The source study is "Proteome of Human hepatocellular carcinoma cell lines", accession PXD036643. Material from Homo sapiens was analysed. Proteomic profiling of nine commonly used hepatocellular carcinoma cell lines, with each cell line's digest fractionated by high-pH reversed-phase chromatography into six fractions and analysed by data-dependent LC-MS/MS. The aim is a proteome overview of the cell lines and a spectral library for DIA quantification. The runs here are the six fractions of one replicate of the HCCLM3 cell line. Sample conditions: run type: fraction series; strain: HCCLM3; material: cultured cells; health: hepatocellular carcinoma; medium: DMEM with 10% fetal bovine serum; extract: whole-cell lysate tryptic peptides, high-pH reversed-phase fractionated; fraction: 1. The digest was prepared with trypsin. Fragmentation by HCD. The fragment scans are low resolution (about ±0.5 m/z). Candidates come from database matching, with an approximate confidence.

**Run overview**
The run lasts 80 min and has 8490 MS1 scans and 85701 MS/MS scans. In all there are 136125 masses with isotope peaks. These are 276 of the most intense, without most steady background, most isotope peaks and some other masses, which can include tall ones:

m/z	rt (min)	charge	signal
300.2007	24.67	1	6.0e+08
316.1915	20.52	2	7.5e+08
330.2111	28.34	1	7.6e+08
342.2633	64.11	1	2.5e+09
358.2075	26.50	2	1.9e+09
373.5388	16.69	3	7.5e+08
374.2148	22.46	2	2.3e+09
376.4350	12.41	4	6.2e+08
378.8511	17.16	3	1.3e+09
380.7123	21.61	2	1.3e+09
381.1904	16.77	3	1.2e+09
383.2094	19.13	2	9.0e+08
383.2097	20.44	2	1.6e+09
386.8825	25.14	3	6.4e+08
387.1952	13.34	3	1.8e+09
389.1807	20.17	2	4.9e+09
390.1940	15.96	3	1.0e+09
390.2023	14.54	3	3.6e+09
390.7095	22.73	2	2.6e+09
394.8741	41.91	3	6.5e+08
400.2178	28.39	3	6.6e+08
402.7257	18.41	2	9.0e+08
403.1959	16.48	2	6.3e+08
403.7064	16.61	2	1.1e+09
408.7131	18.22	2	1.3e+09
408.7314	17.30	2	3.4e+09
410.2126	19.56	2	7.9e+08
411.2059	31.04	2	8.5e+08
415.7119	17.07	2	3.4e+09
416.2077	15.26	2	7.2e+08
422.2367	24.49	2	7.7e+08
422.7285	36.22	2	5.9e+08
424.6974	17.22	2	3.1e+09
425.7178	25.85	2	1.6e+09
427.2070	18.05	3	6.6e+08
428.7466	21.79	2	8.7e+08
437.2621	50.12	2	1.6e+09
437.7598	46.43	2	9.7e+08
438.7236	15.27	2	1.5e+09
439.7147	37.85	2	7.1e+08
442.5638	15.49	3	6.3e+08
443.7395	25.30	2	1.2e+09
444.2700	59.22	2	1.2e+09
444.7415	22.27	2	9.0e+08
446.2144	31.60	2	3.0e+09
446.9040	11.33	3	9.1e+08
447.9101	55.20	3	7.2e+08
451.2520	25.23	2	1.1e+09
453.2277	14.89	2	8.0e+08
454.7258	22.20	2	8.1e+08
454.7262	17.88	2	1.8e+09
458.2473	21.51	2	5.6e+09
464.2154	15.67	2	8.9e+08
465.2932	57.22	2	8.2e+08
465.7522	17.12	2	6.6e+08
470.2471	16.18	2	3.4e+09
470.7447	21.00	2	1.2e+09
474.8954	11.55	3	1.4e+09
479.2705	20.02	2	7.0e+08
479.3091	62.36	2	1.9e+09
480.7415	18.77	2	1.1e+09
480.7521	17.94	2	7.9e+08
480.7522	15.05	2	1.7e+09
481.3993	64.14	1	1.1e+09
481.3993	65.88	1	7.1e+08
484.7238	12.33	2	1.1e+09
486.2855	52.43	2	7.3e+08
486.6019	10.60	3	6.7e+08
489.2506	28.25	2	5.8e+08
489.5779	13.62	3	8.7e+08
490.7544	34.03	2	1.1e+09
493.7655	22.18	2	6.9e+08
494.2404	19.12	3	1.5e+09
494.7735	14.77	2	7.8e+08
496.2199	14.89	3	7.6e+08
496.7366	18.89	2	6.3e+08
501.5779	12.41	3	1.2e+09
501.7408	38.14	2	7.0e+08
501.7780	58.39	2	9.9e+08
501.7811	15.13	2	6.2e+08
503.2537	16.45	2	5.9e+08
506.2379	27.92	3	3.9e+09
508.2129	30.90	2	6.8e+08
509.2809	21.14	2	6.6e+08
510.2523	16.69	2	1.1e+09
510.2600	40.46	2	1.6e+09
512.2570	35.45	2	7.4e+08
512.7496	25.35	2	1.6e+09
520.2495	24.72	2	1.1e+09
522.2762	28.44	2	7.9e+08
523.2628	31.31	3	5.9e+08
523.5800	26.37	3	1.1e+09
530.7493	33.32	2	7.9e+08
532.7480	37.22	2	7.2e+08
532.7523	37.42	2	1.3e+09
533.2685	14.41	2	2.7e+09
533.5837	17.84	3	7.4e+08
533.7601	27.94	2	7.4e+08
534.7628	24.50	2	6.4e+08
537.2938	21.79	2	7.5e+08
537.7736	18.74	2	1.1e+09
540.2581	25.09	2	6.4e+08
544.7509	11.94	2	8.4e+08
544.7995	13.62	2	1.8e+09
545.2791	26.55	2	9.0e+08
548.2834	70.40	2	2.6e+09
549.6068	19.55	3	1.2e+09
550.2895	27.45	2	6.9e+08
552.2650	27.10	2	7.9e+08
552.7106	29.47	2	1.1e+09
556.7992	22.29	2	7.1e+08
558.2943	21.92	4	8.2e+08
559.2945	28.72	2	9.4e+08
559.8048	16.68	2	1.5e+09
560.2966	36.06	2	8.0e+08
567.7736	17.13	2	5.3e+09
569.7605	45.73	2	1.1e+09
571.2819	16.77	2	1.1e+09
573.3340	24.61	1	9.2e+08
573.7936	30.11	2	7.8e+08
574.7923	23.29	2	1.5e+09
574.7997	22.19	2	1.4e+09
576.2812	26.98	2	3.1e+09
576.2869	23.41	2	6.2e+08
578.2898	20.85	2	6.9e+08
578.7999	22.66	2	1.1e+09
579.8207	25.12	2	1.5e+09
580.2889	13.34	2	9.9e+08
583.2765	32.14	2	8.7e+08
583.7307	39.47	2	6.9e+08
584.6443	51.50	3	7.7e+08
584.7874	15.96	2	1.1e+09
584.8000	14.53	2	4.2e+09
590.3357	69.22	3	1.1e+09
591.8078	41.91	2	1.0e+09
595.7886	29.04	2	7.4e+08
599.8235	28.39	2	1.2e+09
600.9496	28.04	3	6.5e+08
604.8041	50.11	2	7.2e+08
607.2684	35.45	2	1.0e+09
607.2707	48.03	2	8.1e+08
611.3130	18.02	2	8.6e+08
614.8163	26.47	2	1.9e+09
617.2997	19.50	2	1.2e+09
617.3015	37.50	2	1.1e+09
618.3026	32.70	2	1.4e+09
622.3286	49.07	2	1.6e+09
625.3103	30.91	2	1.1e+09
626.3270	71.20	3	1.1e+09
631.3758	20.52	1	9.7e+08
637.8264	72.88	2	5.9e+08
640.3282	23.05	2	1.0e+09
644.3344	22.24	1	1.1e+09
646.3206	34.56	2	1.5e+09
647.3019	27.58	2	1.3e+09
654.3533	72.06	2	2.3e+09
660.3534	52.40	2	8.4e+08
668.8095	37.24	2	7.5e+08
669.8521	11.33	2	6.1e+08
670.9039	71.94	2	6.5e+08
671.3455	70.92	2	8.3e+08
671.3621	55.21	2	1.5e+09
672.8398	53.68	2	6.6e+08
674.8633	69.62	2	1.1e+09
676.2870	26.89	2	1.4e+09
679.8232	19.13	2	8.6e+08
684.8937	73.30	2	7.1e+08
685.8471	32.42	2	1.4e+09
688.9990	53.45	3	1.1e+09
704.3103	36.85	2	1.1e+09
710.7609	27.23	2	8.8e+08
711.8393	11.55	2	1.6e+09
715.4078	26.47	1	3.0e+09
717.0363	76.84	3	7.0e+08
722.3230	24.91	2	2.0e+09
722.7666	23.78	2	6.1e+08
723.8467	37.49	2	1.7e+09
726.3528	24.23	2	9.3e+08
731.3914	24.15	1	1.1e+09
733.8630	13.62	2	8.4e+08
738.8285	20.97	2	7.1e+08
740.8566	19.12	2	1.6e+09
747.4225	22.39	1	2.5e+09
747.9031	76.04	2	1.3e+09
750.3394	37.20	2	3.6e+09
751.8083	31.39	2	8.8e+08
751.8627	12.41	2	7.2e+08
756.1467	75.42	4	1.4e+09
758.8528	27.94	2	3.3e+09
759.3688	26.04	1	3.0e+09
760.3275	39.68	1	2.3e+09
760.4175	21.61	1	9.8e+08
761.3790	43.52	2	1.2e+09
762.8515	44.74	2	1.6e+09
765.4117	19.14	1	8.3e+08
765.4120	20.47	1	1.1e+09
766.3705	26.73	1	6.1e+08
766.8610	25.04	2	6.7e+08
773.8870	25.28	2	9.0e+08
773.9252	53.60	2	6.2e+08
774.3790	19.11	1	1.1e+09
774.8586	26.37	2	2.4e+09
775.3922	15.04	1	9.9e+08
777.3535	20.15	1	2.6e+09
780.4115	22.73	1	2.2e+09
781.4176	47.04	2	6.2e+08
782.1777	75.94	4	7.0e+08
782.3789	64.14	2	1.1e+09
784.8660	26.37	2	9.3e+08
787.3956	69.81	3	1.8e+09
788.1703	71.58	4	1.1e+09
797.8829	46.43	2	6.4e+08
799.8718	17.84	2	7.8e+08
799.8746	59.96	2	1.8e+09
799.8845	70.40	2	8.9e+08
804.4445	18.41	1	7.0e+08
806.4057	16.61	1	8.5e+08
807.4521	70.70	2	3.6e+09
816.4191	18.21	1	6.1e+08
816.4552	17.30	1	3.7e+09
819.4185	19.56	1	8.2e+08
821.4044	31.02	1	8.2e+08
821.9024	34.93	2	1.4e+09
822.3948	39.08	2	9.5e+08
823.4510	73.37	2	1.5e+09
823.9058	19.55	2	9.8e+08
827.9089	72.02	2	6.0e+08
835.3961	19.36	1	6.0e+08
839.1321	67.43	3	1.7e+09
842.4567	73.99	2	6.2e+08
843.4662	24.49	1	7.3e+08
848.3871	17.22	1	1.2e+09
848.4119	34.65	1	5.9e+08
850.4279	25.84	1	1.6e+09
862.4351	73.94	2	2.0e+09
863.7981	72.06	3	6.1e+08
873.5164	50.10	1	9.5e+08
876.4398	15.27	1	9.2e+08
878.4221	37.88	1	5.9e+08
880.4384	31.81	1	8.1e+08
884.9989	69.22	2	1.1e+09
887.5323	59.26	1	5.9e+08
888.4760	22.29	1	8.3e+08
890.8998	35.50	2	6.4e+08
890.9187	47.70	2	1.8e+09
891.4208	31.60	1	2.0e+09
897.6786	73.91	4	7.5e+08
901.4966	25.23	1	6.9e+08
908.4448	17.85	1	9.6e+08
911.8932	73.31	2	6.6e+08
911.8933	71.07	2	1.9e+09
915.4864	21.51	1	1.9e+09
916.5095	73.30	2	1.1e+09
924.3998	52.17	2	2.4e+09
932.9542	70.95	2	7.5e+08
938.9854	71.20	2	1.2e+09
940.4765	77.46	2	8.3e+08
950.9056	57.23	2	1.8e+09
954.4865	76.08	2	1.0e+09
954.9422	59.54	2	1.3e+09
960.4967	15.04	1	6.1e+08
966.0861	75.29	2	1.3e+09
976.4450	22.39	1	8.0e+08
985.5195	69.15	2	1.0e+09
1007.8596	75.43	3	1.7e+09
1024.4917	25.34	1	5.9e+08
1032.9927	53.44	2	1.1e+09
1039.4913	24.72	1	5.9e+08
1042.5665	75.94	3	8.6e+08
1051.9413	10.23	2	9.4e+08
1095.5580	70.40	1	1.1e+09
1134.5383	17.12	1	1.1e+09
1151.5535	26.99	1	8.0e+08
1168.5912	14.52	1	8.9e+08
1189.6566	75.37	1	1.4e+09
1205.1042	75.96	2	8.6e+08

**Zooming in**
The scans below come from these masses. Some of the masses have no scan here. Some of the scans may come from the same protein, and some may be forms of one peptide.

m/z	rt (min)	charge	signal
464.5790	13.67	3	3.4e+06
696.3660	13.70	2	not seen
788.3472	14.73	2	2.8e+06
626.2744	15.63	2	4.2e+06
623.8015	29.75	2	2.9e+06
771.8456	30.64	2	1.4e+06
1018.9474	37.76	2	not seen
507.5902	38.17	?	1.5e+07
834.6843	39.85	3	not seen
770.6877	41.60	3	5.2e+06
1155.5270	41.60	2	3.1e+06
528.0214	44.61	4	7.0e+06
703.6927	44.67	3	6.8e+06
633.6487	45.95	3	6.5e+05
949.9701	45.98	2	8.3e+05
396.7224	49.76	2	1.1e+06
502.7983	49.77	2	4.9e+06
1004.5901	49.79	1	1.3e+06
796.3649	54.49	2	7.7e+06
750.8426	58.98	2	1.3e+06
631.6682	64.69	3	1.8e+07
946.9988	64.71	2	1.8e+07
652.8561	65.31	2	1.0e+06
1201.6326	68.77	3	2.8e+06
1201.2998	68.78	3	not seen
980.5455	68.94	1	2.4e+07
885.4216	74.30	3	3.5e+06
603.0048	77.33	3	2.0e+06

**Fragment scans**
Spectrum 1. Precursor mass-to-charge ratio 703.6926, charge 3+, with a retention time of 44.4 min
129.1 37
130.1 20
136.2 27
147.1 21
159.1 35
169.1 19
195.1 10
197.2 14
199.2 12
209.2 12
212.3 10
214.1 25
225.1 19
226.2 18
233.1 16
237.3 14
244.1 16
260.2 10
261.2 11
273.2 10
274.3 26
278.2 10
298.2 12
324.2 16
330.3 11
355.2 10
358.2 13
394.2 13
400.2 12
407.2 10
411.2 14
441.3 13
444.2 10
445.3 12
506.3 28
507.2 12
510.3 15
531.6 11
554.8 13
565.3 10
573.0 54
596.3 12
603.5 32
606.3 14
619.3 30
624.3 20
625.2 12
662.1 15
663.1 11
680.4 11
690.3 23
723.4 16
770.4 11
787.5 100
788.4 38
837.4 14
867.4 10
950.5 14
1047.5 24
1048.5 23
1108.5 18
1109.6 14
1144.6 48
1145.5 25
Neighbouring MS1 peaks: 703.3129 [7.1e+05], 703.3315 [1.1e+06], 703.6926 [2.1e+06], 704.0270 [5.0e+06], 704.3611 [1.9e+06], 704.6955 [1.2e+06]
Proposed sequence: VNWSHVNKPPYPALGGNMK (confidence 99%)
Source protein: Plastin-1 (PLS1, Q14651)
Fragment annotation: y1 147.1; y2 278.2; y4^2+ 225.1; y5 506.3; y6 619.3; y7 690.3; y8 787.5; y8^2+ 394.2; y9 950.5; y10 1047.5; y11 1144.6; y11^2+ 573.0; b2 214.1; b3 400.2; b5 624.3; b6 723.4; b7 837.4; b11^2+ 662.1; y1-18 129.1; y8-17 770.4; b5-18 606.3; a5 596.3; Y immonium 136.2; W immonium 159.1; y5 iso1 507.2; y8 iso1 788.4; y11 iso1 1145.5

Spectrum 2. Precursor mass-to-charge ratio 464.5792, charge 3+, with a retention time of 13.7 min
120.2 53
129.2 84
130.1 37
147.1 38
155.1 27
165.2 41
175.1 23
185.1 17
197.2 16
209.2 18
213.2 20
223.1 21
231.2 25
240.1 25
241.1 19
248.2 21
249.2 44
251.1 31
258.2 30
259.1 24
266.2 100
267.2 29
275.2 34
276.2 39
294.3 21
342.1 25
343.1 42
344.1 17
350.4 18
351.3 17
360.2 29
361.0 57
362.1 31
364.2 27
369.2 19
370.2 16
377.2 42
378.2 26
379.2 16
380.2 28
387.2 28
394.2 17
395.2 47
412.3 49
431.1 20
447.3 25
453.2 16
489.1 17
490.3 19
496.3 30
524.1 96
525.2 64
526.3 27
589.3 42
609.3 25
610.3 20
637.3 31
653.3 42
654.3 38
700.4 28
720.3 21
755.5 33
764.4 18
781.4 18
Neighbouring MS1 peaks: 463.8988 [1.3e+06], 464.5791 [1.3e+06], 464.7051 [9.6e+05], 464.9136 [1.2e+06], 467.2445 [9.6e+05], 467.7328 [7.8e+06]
Proposed sequence: HQEELTELHKK (confidence 99%)
Source protein: Autophagy-related protein 16-1 (ATG16L1, Q676U5)
Fragment annotation: y1 147.1; y2 275.2; y3 412.3; y6 755.5; b2 266.2; b3 395.2; b4 524.1; b5 637.3; y2-17 258.2; b3-18 377.2; b6-18 720.3

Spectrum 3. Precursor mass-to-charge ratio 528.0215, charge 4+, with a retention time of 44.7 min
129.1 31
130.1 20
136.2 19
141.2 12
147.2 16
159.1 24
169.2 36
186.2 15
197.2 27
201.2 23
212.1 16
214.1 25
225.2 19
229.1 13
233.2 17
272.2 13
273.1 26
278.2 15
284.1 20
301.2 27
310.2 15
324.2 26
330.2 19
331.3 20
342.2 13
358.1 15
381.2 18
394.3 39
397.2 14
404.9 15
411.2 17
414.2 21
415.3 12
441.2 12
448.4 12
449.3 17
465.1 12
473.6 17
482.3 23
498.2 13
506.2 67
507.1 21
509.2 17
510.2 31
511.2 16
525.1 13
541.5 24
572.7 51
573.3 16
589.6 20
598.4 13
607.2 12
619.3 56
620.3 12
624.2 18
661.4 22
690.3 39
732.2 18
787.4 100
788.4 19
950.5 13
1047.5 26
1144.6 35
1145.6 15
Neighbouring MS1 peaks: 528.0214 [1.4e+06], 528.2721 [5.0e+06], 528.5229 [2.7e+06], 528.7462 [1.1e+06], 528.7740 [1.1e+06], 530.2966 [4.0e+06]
The same neutral mass as scan 1, in a different charge state and at about the same time. Shared peaks include scan 1's y6, y7, y8, y8^2+, y9, y10, y11 and y11^2+.
Proposed sequence: VNWSHVNKPPYPALGGNMK (confidence 99%)
Source protein: Plastin-1 (PLS1, Q14651)
Fragment annotation: y1 147.2; y2 278.2; y4 449.3; y4^2+ 225.2; y5 506.2; y6 619.3; y6^2+ 310.2; y7 690.3; y8 787.4; y8^2+ 394.3; y9 950.5; y10 1047.5; y11 1144.6; y11^2+ 572.7; b2 214.1; b5 624.2; y1-18 129.1; b5-17 607.2; a2 186.2; Y immonium 136.2; W immonium 159.1; y5 iso1 507.1; y6 iso1 620.3; y8 iso1 788.4; y11 iso1 1145.6

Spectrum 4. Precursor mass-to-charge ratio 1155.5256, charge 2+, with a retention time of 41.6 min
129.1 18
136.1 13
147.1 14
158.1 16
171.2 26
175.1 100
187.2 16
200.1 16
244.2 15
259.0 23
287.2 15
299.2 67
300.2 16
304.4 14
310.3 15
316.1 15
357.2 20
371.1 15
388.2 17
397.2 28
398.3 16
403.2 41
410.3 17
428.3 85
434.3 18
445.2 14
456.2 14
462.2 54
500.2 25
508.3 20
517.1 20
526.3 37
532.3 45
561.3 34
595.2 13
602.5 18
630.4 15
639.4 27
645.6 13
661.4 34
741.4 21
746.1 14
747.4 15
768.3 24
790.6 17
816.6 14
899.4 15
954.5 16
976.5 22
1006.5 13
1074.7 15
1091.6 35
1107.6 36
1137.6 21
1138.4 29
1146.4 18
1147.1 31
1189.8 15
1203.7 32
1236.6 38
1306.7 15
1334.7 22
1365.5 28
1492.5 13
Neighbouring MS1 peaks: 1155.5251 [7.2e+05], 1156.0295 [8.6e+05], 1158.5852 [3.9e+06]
Proposed sequence: VAQYVVREEEMGEEEEVER (confidence 99%)
Source protein: Chromodomain-helicase-DNA-binding protein 4 (CHD4, Q14839)
Fragment annotation: y1 175.1; y3 403.2; y4 532.3; y5 661.4; y8 976.5; y9 1107.6; y10 1236.6; y11 1365.5; y16^2+ 1006.5; b2 171.2; b3 299.2; b4 462.2; b5 561.3; b9 1074.7; b10 1203.7; b10^2+ 602.5; b11 1334.7; b16^2+ 954.5; y1-17 158.1; y2-17 287.2; b4-17 445.2; a4 434.3; a11 1306.7; precursor-18^2+ 1146.4; Y immonium 136.1

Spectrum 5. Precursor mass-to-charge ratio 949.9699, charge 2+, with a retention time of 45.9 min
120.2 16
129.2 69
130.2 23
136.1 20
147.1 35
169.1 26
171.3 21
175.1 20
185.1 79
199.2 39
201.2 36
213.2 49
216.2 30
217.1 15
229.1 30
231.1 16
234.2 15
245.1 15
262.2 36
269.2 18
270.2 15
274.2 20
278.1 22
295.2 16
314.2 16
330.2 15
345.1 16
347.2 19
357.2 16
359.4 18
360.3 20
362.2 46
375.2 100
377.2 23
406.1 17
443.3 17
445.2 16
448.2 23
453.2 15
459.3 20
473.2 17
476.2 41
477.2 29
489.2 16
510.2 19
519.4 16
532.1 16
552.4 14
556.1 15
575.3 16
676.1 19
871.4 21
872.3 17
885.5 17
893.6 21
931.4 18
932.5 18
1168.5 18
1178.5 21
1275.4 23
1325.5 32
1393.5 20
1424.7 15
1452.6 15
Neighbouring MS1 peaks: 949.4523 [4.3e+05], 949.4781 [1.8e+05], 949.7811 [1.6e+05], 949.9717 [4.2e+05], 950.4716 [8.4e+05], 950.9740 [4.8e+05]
Proposed sequence: IVFSGNLFQHQEDSKK plus a sodium ion in place of a proton (+21.982 Da), site not determined (confidence 90%)
Source protein: Protein Niban 2 (NIBAN2, Q96TA1)
Fragment annotation: y1 147.1; y3 362.2; y9 1168.5; y12 1452.6; b2 213.2; b3 360.3; y1-18 129.2; y3-17 345.1; y4-18 459.3; a2 185.1; y7 or y15^2+ 893.6; F immonium 120.2

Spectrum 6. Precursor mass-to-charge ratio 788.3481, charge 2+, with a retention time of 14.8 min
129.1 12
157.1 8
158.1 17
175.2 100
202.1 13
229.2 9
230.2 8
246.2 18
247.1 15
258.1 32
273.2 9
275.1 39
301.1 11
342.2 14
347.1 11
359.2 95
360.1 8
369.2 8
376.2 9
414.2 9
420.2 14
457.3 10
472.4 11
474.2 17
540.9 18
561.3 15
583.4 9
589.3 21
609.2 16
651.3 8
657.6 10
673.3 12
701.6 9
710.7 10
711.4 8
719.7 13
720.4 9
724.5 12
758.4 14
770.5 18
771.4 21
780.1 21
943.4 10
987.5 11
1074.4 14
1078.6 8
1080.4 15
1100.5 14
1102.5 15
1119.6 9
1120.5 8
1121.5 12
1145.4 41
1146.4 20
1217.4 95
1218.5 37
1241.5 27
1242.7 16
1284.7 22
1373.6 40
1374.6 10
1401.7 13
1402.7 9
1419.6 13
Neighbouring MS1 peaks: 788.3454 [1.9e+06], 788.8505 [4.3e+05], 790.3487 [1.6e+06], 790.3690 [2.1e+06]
Proposed sequence: HHYEQQQEDLAR, carrying a sodium ion in place of a proton (+21.982 Da) at an undetermined site (confidence 90%)
Source protein: Chromodomain-helicase-DNA-binding protein 4 (CHD4, Q14839) (or a close relative)
Fragment annotation: y1 175.2; y2 246.2; y3 359.2; y4 474.2; y8 987.5; y10^2+ 651.3; b2 275.1; b4 589.3; b8 1102.5; b9 1217.4; b9^2+ 609.2; b11 1401.7; y1-18 157.1; y1-17 158.1; y2-17 229.2; y3-17 342.2; y4-17 457.3; y9-17 1121.5; b3-18 420.2; a4 561.3; a8 1074.4; a11 1373.6; y3 iso1 360.1; b9 iso1 1218.5; b11 iso1 1402.7

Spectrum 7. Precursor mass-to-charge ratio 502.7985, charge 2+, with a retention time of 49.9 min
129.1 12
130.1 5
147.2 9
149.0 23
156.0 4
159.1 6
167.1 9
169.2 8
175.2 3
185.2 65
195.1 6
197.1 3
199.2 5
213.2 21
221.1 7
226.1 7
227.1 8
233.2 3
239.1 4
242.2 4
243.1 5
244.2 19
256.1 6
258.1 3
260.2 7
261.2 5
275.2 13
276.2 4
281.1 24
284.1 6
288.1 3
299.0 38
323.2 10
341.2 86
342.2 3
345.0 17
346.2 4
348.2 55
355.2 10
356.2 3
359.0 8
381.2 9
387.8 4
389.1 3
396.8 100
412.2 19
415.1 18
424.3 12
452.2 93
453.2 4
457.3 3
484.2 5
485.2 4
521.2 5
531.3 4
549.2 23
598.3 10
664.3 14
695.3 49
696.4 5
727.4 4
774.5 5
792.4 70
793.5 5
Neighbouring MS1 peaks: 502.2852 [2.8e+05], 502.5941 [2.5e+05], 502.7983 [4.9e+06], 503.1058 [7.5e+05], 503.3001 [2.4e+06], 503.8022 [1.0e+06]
Proposed sequence: IVPPWAPPK (confidence 99%)
Source protein: Large ribosomal subunit protein mL45 (MRPL45, Q9BRJ2)
Fragment annotation: y1 147.2; y2 244.2; y3 341.2; y4 412.2; y5 598.3; y6 695.3; y6^2+ 348.2; y7 792.4; y7^2+ 396.8; b2 213.2; b6 664.3; y1-18 129.1; y2-18 226.1; y2-17 227.1; y3-18 323.2; b2-18 195.1; a2 185.2; W immonium 159.1; y6 iso1 696.4; y7 iso1 793.5

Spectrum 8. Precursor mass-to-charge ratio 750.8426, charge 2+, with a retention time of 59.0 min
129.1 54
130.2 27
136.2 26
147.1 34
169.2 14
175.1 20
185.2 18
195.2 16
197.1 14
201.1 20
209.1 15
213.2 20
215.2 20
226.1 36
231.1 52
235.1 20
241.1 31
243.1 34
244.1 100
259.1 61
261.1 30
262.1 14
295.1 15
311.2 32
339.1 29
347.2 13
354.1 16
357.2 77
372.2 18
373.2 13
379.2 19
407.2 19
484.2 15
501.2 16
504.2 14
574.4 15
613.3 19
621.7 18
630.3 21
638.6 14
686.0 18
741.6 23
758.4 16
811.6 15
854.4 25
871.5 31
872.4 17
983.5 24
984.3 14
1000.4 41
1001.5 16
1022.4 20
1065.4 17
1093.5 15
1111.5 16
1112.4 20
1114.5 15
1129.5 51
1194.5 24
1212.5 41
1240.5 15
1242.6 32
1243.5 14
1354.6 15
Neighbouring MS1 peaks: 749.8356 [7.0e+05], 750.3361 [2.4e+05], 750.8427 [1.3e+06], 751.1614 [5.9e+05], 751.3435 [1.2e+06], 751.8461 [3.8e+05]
Proposed sequence: EELEELQEAFNK with a sodium ion in place of a proton (+21.982 Da) (unlocalised) (confidence 90%)
Source protein: Plastin-1 (PLS1, Q14651)
Fragment annotation: y1 147.1; y2 261.1; y6 758.4; y7 871.5; y8 1000.4; y9 1129.5; y10 1242.6; y10^2+ 621.7; b2 259.1; b3 372.2; b4 501.2; b8 1022.4; b9 1093.5; b10 1240.5; b11 1354.6; y1-18 129.1; y2-18 243.1; y2-17 244.1; y8-17 983.5; y9-18 1111.5; y9-17 1112.4; b2-18 241.1; b3-18 354.1; a2 231.1; a9 1065.4; y5 or b5 630.3; b7-17 or y7-17 854.4; y7 iso1 872.4; y8-17 iso1 984.3; y8 iso1 1001.5; y10 iso1 1243.5

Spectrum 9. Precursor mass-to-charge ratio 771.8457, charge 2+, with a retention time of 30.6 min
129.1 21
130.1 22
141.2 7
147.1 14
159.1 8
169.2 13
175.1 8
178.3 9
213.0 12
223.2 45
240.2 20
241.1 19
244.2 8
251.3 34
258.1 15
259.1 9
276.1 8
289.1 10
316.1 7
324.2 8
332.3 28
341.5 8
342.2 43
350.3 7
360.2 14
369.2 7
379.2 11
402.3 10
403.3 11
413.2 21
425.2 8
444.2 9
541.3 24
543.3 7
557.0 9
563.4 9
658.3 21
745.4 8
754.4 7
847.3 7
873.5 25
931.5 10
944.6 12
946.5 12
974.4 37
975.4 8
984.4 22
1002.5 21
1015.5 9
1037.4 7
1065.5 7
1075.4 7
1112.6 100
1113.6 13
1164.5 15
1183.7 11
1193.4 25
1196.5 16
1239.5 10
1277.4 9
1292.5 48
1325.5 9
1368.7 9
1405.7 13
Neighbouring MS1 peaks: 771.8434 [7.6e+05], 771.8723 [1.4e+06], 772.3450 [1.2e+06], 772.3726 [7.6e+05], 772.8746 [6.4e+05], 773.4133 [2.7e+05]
Proposed sequence: HLVGVC[Carbamidomethyl]YTEDEAK with a sodium ion in place of a proton (+21.982 Da); the site is not settled (confidence 90%)
Source protein: Cytochrome c1, heme protein, mitochondrial (CYC1, P08574)
Fragment annotation: y1 147.1; y3 369.2; y8 1037.4; y10 1193.4; y11 1292.5; y12 1405.7; b2 251.3; b3 350.3; b11 1325.5; y1-18 129.1; y1-17 130.1; b3-18 332.3; a2 223.2; a4 379.2; a12 1368.7

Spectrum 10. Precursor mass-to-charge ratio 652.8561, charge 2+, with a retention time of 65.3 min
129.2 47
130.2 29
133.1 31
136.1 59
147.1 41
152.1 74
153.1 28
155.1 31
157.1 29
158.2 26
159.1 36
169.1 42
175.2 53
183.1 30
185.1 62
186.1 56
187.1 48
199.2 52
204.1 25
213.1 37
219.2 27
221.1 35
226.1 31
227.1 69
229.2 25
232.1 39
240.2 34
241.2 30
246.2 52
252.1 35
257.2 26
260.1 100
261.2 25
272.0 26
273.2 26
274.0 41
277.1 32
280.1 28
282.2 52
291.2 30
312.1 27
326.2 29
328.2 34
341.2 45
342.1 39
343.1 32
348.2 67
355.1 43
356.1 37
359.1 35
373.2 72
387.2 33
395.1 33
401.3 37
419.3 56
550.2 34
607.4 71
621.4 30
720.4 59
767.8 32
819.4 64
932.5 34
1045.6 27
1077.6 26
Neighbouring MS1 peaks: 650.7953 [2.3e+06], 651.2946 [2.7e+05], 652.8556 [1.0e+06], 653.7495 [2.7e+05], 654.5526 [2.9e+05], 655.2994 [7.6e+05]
Proposed sequence: VC[Carbamidomethyl]LLVLGMAGSGK (confidence 99%)
Source protein: GPN-loop GTPase 1 (GPN1, Q9HCN4)
Fragment annotation: y1 147.1; y2 204.1; y3 291.2; y4 348.2; y5 419.3; y6 550.2; y7 607.4; y8 720.4; y9 819.4; y10 932.5; y11 1045.6; b2 260.1; b3 373.2; y1-18 129.2; y3-18 273.2; a2 232.1

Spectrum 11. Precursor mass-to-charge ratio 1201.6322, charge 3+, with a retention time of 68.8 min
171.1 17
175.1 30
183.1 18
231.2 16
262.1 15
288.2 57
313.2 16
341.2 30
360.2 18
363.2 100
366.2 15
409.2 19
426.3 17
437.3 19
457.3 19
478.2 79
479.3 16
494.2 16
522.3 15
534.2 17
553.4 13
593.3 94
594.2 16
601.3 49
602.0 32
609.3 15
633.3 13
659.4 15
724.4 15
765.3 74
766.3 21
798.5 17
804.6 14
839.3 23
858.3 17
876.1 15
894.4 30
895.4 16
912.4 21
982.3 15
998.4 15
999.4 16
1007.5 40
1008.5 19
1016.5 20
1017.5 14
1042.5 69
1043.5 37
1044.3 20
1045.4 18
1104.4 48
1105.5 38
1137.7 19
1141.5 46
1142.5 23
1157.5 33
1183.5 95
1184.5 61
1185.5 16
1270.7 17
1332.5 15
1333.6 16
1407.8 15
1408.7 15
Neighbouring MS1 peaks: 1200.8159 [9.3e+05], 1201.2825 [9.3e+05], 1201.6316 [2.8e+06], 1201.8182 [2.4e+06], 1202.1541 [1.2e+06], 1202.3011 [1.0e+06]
Proposed sequence: LTGHLHAQGTPPYVINLDPAVHEVPFPANIDIR via the M+1 peak (confidence 90%)
Source protein: GPN-loop GTPase 1 (GPN1, Q9HCN4)
Fragment annotation: y1 175.1; y2 288.2; y7 798.5; y9 1042.5; y10 1141.5; y11 1270.7; y12 1407.8; b4 409.2; b5 522.3; b5^2+ 262.1; b6 659.4; b8 858.3; b10 1016.5; b10-18 998.4; b10-17 999.4; b10 iso1 1017.5; y9 iso1 1043.5; y10 iso1 1142.5; y12 iso1 1408.7

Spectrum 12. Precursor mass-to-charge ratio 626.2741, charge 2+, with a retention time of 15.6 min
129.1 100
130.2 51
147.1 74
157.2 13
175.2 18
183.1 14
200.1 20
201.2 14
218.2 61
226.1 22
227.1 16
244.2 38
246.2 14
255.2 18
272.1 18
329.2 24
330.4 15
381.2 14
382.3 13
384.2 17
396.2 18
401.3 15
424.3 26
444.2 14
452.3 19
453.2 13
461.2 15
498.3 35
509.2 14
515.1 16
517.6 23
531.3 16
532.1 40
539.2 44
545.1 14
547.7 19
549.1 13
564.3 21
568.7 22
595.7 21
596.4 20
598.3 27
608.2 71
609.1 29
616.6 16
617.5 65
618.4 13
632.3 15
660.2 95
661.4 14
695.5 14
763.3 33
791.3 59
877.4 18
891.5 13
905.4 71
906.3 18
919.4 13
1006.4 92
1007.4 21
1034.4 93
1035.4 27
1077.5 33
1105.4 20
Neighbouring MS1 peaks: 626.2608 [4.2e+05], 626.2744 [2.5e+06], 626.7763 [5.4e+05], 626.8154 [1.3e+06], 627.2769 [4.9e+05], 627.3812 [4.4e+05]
Proposed sequence: DREMQMNEAK (confidence 99%)
Source protein: Autophagy-related protein 16-1 (ATG16L1, Q676U5)
Fragment annotation: y1 147.1; y2 218.2; y4 461.2; b2 272.1; b3 401.3; b4 532.1; b5 660.2; b6 791.3; b6^2+ 396.2; b7 905.4; b8 1034.4; b9 1105.4; y1-18 129.1; y2-18 200.1; y3-18 329.2; y4-17 444.2; b2-17 255.2; b3-17 384.2; b4-17 515.1; a2 244.2; a5 632.3; a7 877.4; precursor-18^2+ 617.5; b5 iso1 661.4; b7 iso1 906.3; b8 iso1 1035.4

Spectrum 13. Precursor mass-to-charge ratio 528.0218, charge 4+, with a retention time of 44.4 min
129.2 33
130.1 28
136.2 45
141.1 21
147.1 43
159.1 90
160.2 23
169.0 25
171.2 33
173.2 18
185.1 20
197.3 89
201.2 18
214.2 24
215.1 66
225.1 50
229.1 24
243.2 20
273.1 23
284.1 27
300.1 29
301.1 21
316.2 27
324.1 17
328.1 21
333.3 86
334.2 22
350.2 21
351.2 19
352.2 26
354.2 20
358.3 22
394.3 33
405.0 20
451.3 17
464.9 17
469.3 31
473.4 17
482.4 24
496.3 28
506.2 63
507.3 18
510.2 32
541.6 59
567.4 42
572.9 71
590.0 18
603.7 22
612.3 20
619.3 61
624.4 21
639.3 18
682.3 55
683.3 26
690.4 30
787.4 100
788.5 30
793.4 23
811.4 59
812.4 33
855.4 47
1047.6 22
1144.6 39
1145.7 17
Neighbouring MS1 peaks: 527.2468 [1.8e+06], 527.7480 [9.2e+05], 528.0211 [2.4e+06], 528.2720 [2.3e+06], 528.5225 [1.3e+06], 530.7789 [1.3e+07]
The same precursor as scan 3 and at about the same time. The peaks in common include scan 3's y5, y6, y7, y8, y8^2+, y10, y11 and y11^2+.
Proposed sequence: VNWSHVNKPPYPALGGNMK (confidence 99%)
Source protein: Plastin-1 (PLS1, Q14651)
Fragment annotation: y1 147.1; y4^2+ 225.1; y5 506.2; y6 619.3; y7 690.4; y8 787.4; y8^2+ 394.3; y10 1047.6; y11 1144.6; y11^2+ 572.9; y15^3+ 541.6; y16^2+ 855.4; b2 214.2; y1-18 129.2; b14-18^2+ 793.4; Y immonium 136.2; W immonium 159.1; y5 iso1 507.3; y8 iso1 788.5; y11 iso1 1145.7

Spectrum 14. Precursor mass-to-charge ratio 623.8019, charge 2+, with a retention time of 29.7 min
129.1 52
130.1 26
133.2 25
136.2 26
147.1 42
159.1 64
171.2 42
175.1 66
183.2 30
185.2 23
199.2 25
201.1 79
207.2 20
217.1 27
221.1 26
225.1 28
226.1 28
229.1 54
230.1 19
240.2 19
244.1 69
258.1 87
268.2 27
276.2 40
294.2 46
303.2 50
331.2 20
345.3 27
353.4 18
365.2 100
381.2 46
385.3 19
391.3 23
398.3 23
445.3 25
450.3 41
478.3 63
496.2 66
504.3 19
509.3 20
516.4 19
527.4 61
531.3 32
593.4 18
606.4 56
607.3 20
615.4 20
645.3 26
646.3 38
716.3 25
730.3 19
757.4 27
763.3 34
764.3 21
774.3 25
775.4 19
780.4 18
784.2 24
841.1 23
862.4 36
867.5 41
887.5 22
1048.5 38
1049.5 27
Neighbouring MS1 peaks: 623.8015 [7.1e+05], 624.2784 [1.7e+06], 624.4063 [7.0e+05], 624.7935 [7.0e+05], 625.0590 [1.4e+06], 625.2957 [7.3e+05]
Proposed sequence: EVMLQN[Deamidated]GETPK (confidence 98%)
Source protein: Chromodomain-helicase-DNA-binding protein 4 (CHD4, Q14839)
Fragment annotation: y1 147.1; y2 244.1; y3 345.3; y5 531.3; y6 646.3; y7 774.3; y8 887.5; b2 229.1; b6 716.3; y1-18 129.1; y2-18 226.1; a2 201.1; a4 445.3

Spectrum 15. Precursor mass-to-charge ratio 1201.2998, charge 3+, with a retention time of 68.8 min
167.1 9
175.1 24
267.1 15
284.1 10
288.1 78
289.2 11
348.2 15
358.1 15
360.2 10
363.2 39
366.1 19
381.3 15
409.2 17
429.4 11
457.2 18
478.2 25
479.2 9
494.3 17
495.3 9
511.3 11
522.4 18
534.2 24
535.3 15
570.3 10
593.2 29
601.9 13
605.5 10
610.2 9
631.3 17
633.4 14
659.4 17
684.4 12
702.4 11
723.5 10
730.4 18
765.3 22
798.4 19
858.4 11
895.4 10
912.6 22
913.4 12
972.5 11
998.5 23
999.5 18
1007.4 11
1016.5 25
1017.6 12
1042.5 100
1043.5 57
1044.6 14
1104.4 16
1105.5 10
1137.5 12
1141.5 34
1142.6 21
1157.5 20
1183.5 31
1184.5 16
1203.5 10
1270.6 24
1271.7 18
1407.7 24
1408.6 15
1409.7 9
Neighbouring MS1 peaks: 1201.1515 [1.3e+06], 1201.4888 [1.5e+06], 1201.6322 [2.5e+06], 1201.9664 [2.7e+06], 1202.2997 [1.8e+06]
Proposed sequence: LTGHLHAQGTPPYVINLDPAVHEVPFPANIDIR (confidence 90%)
Source protein: GPN-loop GTPase 1 (GPN1, Q9HCN4)
Fragment annotation: y1 175.1; y2 288.1; y7 798.4; y9 1042.5; y10 1141.5; y11 1270.6; y12 1407.7; y16^2+ 895.4; b4 409.2; b6 659.4; b7 730.4; b8 858.4; b10 1016.5; y6-17 684.4; b10-18 998.5; a5 494.3; a6 631.3; a7 702.4; b10-18 iso1 999.5; b10 iso1 1017.6; y9 iso1 1043.5; y10 iso1 1142.6; y11 iso1 1271.7; y12 iso1 1408.6

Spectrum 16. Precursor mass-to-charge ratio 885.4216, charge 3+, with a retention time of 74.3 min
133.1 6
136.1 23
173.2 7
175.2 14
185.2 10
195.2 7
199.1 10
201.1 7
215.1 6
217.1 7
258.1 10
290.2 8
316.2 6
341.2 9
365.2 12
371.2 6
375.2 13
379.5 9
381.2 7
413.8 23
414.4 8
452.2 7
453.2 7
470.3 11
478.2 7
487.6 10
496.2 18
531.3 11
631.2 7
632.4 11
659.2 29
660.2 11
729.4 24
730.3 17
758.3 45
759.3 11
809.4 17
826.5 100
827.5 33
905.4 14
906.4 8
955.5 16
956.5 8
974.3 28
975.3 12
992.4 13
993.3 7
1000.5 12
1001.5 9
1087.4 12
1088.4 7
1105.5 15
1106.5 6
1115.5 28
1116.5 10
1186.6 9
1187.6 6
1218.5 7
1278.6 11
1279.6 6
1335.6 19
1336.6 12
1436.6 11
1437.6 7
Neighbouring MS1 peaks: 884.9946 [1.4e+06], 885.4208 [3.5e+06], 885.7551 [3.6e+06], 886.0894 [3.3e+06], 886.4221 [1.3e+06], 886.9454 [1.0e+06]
Proposed sequence: HGGEDYVFSLLTGYC[Carbamidomethyl]EPPTGVSLR (confidence 99%)
Source protein: Cytochrome c1, heme protein, mitochondrial (CYC1, P08574)
Fragment annotation: y1 175.2; y3 375.2; y5 531.3; y6 632.4; y7 729.4; y7^2+ 365.2; y8 826.5; y8^2+ 413.8; y9 955.5; y10 1115.5; y11 1278.6; y12 1335.6; y13 1436.6; b2 195.2; b4 381.2; b5 496.2; b6 659.2; b7 758.3; b7^2+ 379.5; b8 905.4; b8^2+ 453.2; b9 992.4; b10 1105.5; b11 1218.5; y8-17 809.4; b9-18 974.3; b10-18 1087.4; a6 631.2; Y immonium 136.1; b7 iso1 759.3; y8 iso1 827.5; b8 iso1 906.4; y9 iso1 956.5; b9-18 iso1 975.3; b9 iso1 993.3; b10-18 iso1 1088.4; b10 iso1 1106.5; y10 iso1 1116.5; y11 iso1 1279.6; y12 iso1 1336.6; y13 iso1 1437.6

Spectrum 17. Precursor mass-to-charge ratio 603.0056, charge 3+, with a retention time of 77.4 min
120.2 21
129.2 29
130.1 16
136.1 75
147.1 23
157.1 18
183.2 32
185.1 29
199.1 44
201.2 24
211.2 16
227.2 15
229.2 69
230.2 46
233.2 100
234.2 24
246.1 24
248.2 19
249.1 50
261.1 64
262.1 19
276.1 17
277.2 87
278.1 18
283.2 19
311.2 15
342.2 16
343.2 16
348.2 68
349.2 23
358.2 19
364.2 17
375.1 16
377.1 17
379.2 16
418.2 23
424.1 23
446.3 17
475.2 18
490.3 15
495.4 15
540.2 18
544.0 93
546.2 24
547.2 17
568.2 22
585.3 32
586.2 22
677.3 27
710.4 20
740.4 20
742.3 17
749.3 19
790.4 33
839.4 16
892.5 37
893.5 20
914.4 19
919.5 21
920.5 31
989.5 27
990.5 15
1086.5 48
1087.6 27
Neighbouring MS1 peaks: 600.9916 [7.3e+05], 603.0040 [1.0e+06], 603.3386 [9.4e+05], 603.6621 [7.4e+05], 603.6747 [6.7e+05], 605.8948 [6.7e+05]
Proposed sequence: no reliable match

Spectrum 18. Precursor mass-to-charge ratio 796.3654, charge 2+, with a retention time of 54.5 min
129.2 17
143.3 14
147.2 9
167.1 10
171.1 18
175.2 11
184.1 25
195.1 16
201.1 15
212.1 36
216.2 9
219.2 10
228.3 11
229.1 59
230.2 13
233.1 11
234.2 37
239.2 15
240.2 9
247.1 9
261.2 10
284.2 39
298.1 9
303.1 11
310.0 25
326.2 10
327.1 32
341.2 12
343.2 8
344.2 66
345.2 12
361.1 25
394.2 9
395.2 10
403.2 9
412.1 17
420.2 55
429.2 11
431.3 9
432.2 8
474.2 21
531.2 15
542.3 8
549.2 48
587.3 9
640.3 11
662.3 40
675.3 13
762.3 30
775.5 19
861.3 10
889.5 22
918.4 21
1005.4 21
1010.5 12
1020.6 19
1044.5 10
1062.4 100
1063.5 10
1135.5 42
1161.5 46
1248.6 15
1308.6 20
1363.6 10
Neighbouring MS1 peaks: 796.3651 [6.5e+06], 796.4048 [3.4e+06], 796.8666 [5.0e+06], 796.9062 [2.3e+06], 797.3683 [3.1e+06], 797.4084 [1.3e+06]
Proposed sequence: NNDIDMNLLEGESK (confidence 99%)
Source protein: Plastin-1 (PLS1, Q14651)
Fragment annotation: y1 147.2; y2 234.2; y4 420.2; y5 549.2; y6 662.3; y7 775.5; y8 889.5; y9 1020.6; y10 1135.5; y11 1248.6; y12 1363.6; b2 229.1; b3 344.2; y1-18 129.2; y2-18 216.2; y4-17 403.2; y5-18 531.2; b2-17 212.1; b3-18 326.2; b3-17 327.1; a2 201.1; a4 429.2; a6 675.3

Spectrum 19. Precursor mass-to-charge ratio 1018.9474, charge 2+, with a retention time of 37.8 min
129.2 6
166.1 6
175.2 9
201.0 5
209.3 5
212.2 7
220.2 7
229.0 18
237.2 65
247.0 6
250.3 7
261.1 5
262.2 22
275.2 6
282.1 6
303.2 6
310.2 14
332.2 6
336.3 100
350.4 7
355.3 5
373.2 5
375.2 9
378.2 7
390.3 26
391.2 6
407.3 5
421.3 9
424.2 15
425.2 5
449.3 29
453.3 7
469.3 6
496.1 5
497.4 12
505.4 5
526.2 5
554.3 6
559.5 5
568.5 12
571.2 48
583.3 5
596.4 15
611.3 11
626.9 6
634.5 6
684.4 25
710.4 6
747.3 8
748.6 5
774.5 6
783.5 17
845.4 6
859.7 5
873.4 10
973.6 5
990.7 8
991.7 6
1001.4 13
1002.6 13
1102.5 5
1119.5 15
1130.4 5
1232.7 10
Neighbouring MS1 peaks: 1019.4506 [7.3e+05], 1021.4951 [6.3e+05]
Proposed sequence: NNSNTC[Carbamidomethyl]NIENELEDSRK (confidence 90%)
Source protein: ATPase family AAA domain-containing protein 2 (ATAD2, Q6PL18)
Fragment annotation: y2 303.2; y3 390.3; y4 505.4; y5 634.5; y6 747.3; y8 990.7; y9 1119.5; y10 1232.7; b2 229.0; y1-18 129.2; y3-17 373.2; y8-17 973.6; y9-17 1102.5; b2-17 212.2; a2 201.0; y3 iso1 391.2; y8 iso1 991.7

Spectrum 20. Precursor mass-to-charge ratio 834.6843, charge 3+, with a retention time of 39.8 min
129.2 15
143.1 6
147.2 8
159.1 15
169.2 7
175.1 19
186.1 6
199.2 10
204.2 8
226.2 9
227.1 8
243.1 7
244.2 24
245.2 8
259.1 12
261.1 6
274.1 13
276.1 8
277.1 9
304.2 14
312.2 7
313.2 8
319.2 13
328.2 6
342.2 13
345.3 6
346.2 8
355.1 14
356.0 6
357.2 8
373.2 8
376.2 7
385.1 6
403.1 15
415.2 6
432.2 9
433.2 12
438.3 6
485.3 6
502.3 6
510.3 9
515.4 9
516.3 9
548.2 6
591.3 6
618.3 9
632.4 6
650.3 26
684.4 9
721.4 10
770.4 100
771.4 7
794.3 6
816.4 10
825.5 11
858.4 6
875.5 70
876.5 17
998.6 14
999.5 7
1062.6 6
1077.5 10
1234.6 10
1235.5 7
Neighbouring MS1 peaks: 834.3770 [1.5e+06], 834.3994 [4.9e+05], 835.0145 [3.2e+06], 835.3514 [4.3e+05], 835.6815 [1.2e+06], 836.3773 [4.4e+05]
Proposed sequence: N[Deamidated]GMEDAGDTEEFQSDPKPSQYR (confidence 85%)
Source protein: Synaptotagmin-like protein 2 (SYTL2, Q9HCH5)
Fragment annotation: y1 175.1; y4^2+ 277.1; y5 650.3; y7 875.5; y7^2+ 438.3; y9 1077.5; b3 304.2; b4 433.2; b5 548.2; y5-18 632.4; y7-17 858.4; b4-18 415.2; a3 276.1; y7 iso1 876.5

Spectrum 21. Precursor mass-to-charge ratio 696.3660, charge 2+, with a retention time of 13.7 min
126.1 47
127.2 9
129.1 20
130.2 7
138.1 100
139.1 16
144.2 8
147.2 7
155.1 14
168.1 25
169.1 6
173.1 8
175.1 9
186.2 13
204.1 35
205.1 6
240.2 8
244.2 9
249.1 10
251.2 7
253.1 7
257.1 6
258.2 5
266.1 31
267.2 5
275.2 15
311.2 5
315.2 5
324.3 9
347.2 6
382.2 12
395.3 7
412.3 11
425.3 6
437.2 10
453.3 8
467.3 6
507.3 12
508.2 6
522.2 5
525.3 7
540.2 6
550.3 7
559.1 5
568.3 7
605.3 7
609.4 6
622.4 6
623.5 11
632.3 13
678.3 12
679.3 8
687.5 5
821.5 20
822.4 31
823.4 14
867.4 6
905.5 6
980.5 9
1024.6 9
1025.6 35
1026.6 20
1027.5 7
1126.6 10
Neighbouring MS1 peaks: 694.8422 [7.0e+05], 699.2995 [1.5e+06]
The same neutral mass as scan 2, in a different charge state and at about the same time. Recurring here: scan 2's b2, y1, y2 and y3.
Proposed sequence: HQEELTELHKK (confidence 99%)
Source protein: Autophagy-related protein 16-1 (ATG16L1, Q676U5)
Fragment annotation: y1 147.2; y2 275.2; y3 412.3; y4 525.3; y9 1126.6; b2 266.1; b7 867.4; b8 980.5; b10^2+ 623.5; y1-18 129.1; y2-18 257.1; b2-17 249.1; y4-18 or b4-17 507.3; precursor-18^2+ 687.5

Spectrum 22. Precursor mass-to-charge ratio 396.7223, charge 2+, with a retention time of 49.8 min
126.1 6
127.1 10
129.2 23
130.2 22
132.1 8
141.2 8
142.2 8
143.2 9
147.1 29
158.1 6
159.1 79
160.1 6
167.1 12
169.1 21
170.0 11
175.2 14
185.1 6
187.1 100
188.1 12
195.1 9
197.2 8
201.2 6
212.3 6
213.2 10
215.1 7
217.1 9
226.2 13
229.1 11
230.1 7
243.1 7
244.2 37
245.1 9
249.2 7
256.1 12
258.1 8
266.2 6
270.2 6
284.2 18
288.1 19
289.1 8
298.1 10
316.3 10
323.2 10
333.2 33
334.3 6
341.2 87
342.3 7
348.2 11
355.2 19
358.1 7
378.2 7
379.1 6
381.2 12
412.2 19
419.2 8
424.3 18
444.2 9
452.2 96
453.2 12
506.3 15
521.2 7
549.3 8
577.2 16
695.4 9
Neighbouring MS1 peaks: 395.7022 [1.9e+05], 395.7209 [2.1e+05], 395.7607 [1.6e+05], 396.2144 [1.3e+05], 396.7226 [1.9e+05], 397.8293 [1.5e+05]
Compared with scan 7, the neutral mass is about 212.15 Da lighter. The two peak together, so the shorter may have broken off the longer in the ion source. The peaks in common include scan 7's y1, y2, y3, y4, y6 and y6^2+. Shifted by that mass: scan 7's b6 to 452.2 (b4 here).
Proposed sequence: PPWAPPK (confidence 99%)
Source protein: Large ribosomal subunit protein mL45 (MRPL45, Q9BRJ2)
Fragment annotation: y1 147.1; y2 244.2; y3 341.2; y4 412.2; y6 695.4; y6^2+ 348.2; b2 195.1; b3 381.2; b4 452.2; b5 549.3; y1-18 129.2; y2-18 226.2; y3-18 323.2; a2 167.1; W immonium 159.1; b4 iso1 453.2

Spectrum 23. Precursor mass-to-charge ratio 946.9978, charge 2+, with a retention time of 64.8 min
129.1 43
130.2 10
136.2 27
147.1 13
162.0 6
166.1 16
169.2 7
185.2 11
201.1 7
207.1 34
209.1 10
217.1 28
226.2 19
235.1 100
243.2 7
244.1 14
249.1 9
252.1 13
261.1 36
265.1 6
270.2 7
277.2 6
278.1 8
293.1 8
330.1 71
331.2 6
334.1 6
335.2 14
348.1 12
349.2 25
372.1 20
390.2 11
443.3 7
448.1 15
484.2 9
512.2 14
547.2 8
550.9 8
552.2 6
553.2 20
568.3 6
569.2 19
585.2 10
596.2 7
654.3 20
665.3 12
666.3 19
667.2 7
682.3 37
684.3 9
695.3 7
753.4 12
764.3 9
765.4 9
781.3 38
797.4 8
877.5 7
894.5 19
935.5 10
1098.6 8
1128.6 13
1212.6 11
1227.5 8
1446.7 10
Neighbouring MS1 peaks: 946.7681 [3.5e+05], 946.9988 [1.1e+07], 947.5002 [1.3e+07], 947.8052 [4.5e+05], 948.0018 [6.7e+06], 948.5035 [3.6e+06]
Proposed sequence: FSLVPHNYGLVLYENK (confidence 99%)
Source protein: Protein Niban 2 (NIBAN2, Q96TA1)
Fragment annotation: y1 147.1; y2 261.1; y3 390.2; y4 553.2; y5 666.3; y6 765.4; y8 935.5; y9 1098.6; y10 1212.6; y12 1446.7; b2 235.1; b3 348.1; b10 1128.6; b11 1227.5; y1-18 129.1; y2-18 243.2; y2-17 244.1; y3-18 372.1; b2-18 217.1; b3-18 330.1; a2 207.1; Y immonium 136.2; y5 iso1 667.2

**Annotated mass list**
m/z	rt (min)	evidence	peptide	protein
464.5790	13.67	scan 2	HQEELTELHKK	ATG16L1
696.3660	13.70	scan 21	HQEELTELHKK	ATG16L1
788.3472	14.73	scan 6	HHYEQQQEDLAR and a sodium ion in place of a proton (+21.982 Da), position not fixed by the fragments	CHD4 (or a close relative)
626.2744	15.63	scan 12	DREMQMNEAK	ATG16L1
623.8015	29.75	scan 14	EVMLQN[Deamidated]GETPK	CHD4
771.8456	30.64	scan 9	HLVGVC[Carbamidomethyl]YTEDEAK plus a sodium ion in place of a proton (+21.982 Da), site not determined	CYC1
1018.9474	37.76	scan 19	NNSNTC[Carbamidomethyl]NIENELEDSRK	ATAD2
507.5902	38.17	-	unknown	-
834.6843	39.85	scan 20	N[Deamidated]GMEDAGDTEEFQSDPKPSQYR	SYTL2
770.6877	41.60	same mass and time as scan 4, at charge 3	VAQYVVREEEMGEEEEVER	CHD4
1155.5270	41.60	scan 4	VAQYVVREEEMGEEEEVER	CHD4
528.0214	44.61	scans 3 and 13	VNWSHVNKPPYPALGGNMK	PLS1
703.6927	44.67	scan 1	VNWSHVNKPPYPALGGNMK	PLS1
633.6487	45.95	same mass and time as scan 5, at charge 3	IVFSGNLFQHQEDSKK + a sodium ion in place of a proton (+21.982 Da) (site open)	NIBAN2
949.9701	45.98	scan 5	IVFSGNLFQHQEDSKK, carrying a sodium ion in place of a proton (+21.982 Da) at an undetermined site	NIBAN2
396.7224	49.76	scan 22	PPWAPPK	MRPL45
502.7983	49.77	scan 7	IVPPWAPPK	MRPL45
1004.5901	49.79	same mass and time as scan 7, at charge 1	IVPPWAPPK	MRPL45
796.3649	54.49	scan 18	NNDIDMNLLEGESK	PLS1
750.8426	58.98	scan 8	EELEELQEAFNK with a sodium ion in place of a proton (+21.982 Da) (unlocalised)	PLS1
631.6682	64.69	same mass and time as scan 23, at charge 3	FSLVPHNYGLVLYENK	NIBAN2
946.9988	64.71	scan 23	FSLVPHNYGLVLYENK	NIBAN2
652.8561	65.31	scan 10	VC[Carbamidomethyl]LLVLGMAGSGK	GPN1
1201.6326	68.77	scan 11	LTGHLHAQGTPPYVINLDPAVHEVPFPANIDIR via the M+1 peak	GPN1
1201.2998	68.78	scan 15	LTGHLHAQGTPPYVINLDPAVHEVPFPANIDIR	GPN1
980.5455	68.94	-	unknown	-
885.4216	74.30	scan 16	HGGEDYVFSLLTGYC[Carbamidomethyl]EPPTGVSLR	CYC1
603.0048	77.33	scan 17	unknown	-

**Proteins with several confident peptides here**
- Scans 1, 3, 8, 13 and 18: 3 peptides of Plastin-1 (PLS1, Q14651). These scans cover residues 11-22, 383-396 and 438-456 of its 629 residues.
- Scans 2, 12 and 21: 2 peptides of Autophagy-related protein 16-1 (ATG16L1, Q676U5). These scans cover residues 92-102 and 121-130 of its 607 residues.
- Scans 4, 6 and 14: 3 peptides of Chromodomain-helicase-DNA-binding protein 4 (CHD4, Q14839). These scans cover residues 1282-1300, 1320-1331 and 1671-1681 of its 1912 residues. 1 of the peptides could also come from a close relative.
- Scans 5 and 23: 2 peptides of Protein Niban 2 (NIBAN2, Q96TA1). These scans cover residues 69-84 and 89-104 of its 746 residues.
- Scans 7 and 22: 2 peptides of Large ribosomal subunit protein mL45 (MRPL45, Q9BRJ2). These scans cover residues 265-273 of its 306 residues.
- Scans 9 and 16: 2 peptides of Cytochrome c1, heme protein, mitochondrial (CYC1, P08574). These scans cover residues 134-146 and 205-228 of its 325 residues.
- Scans 10, 11 and 15: 2 peptides of GPN-loop GTPase 1 (GPN1, Q9HCN4). These scans cover residues 20-32 and 39-71 of its 374 residues.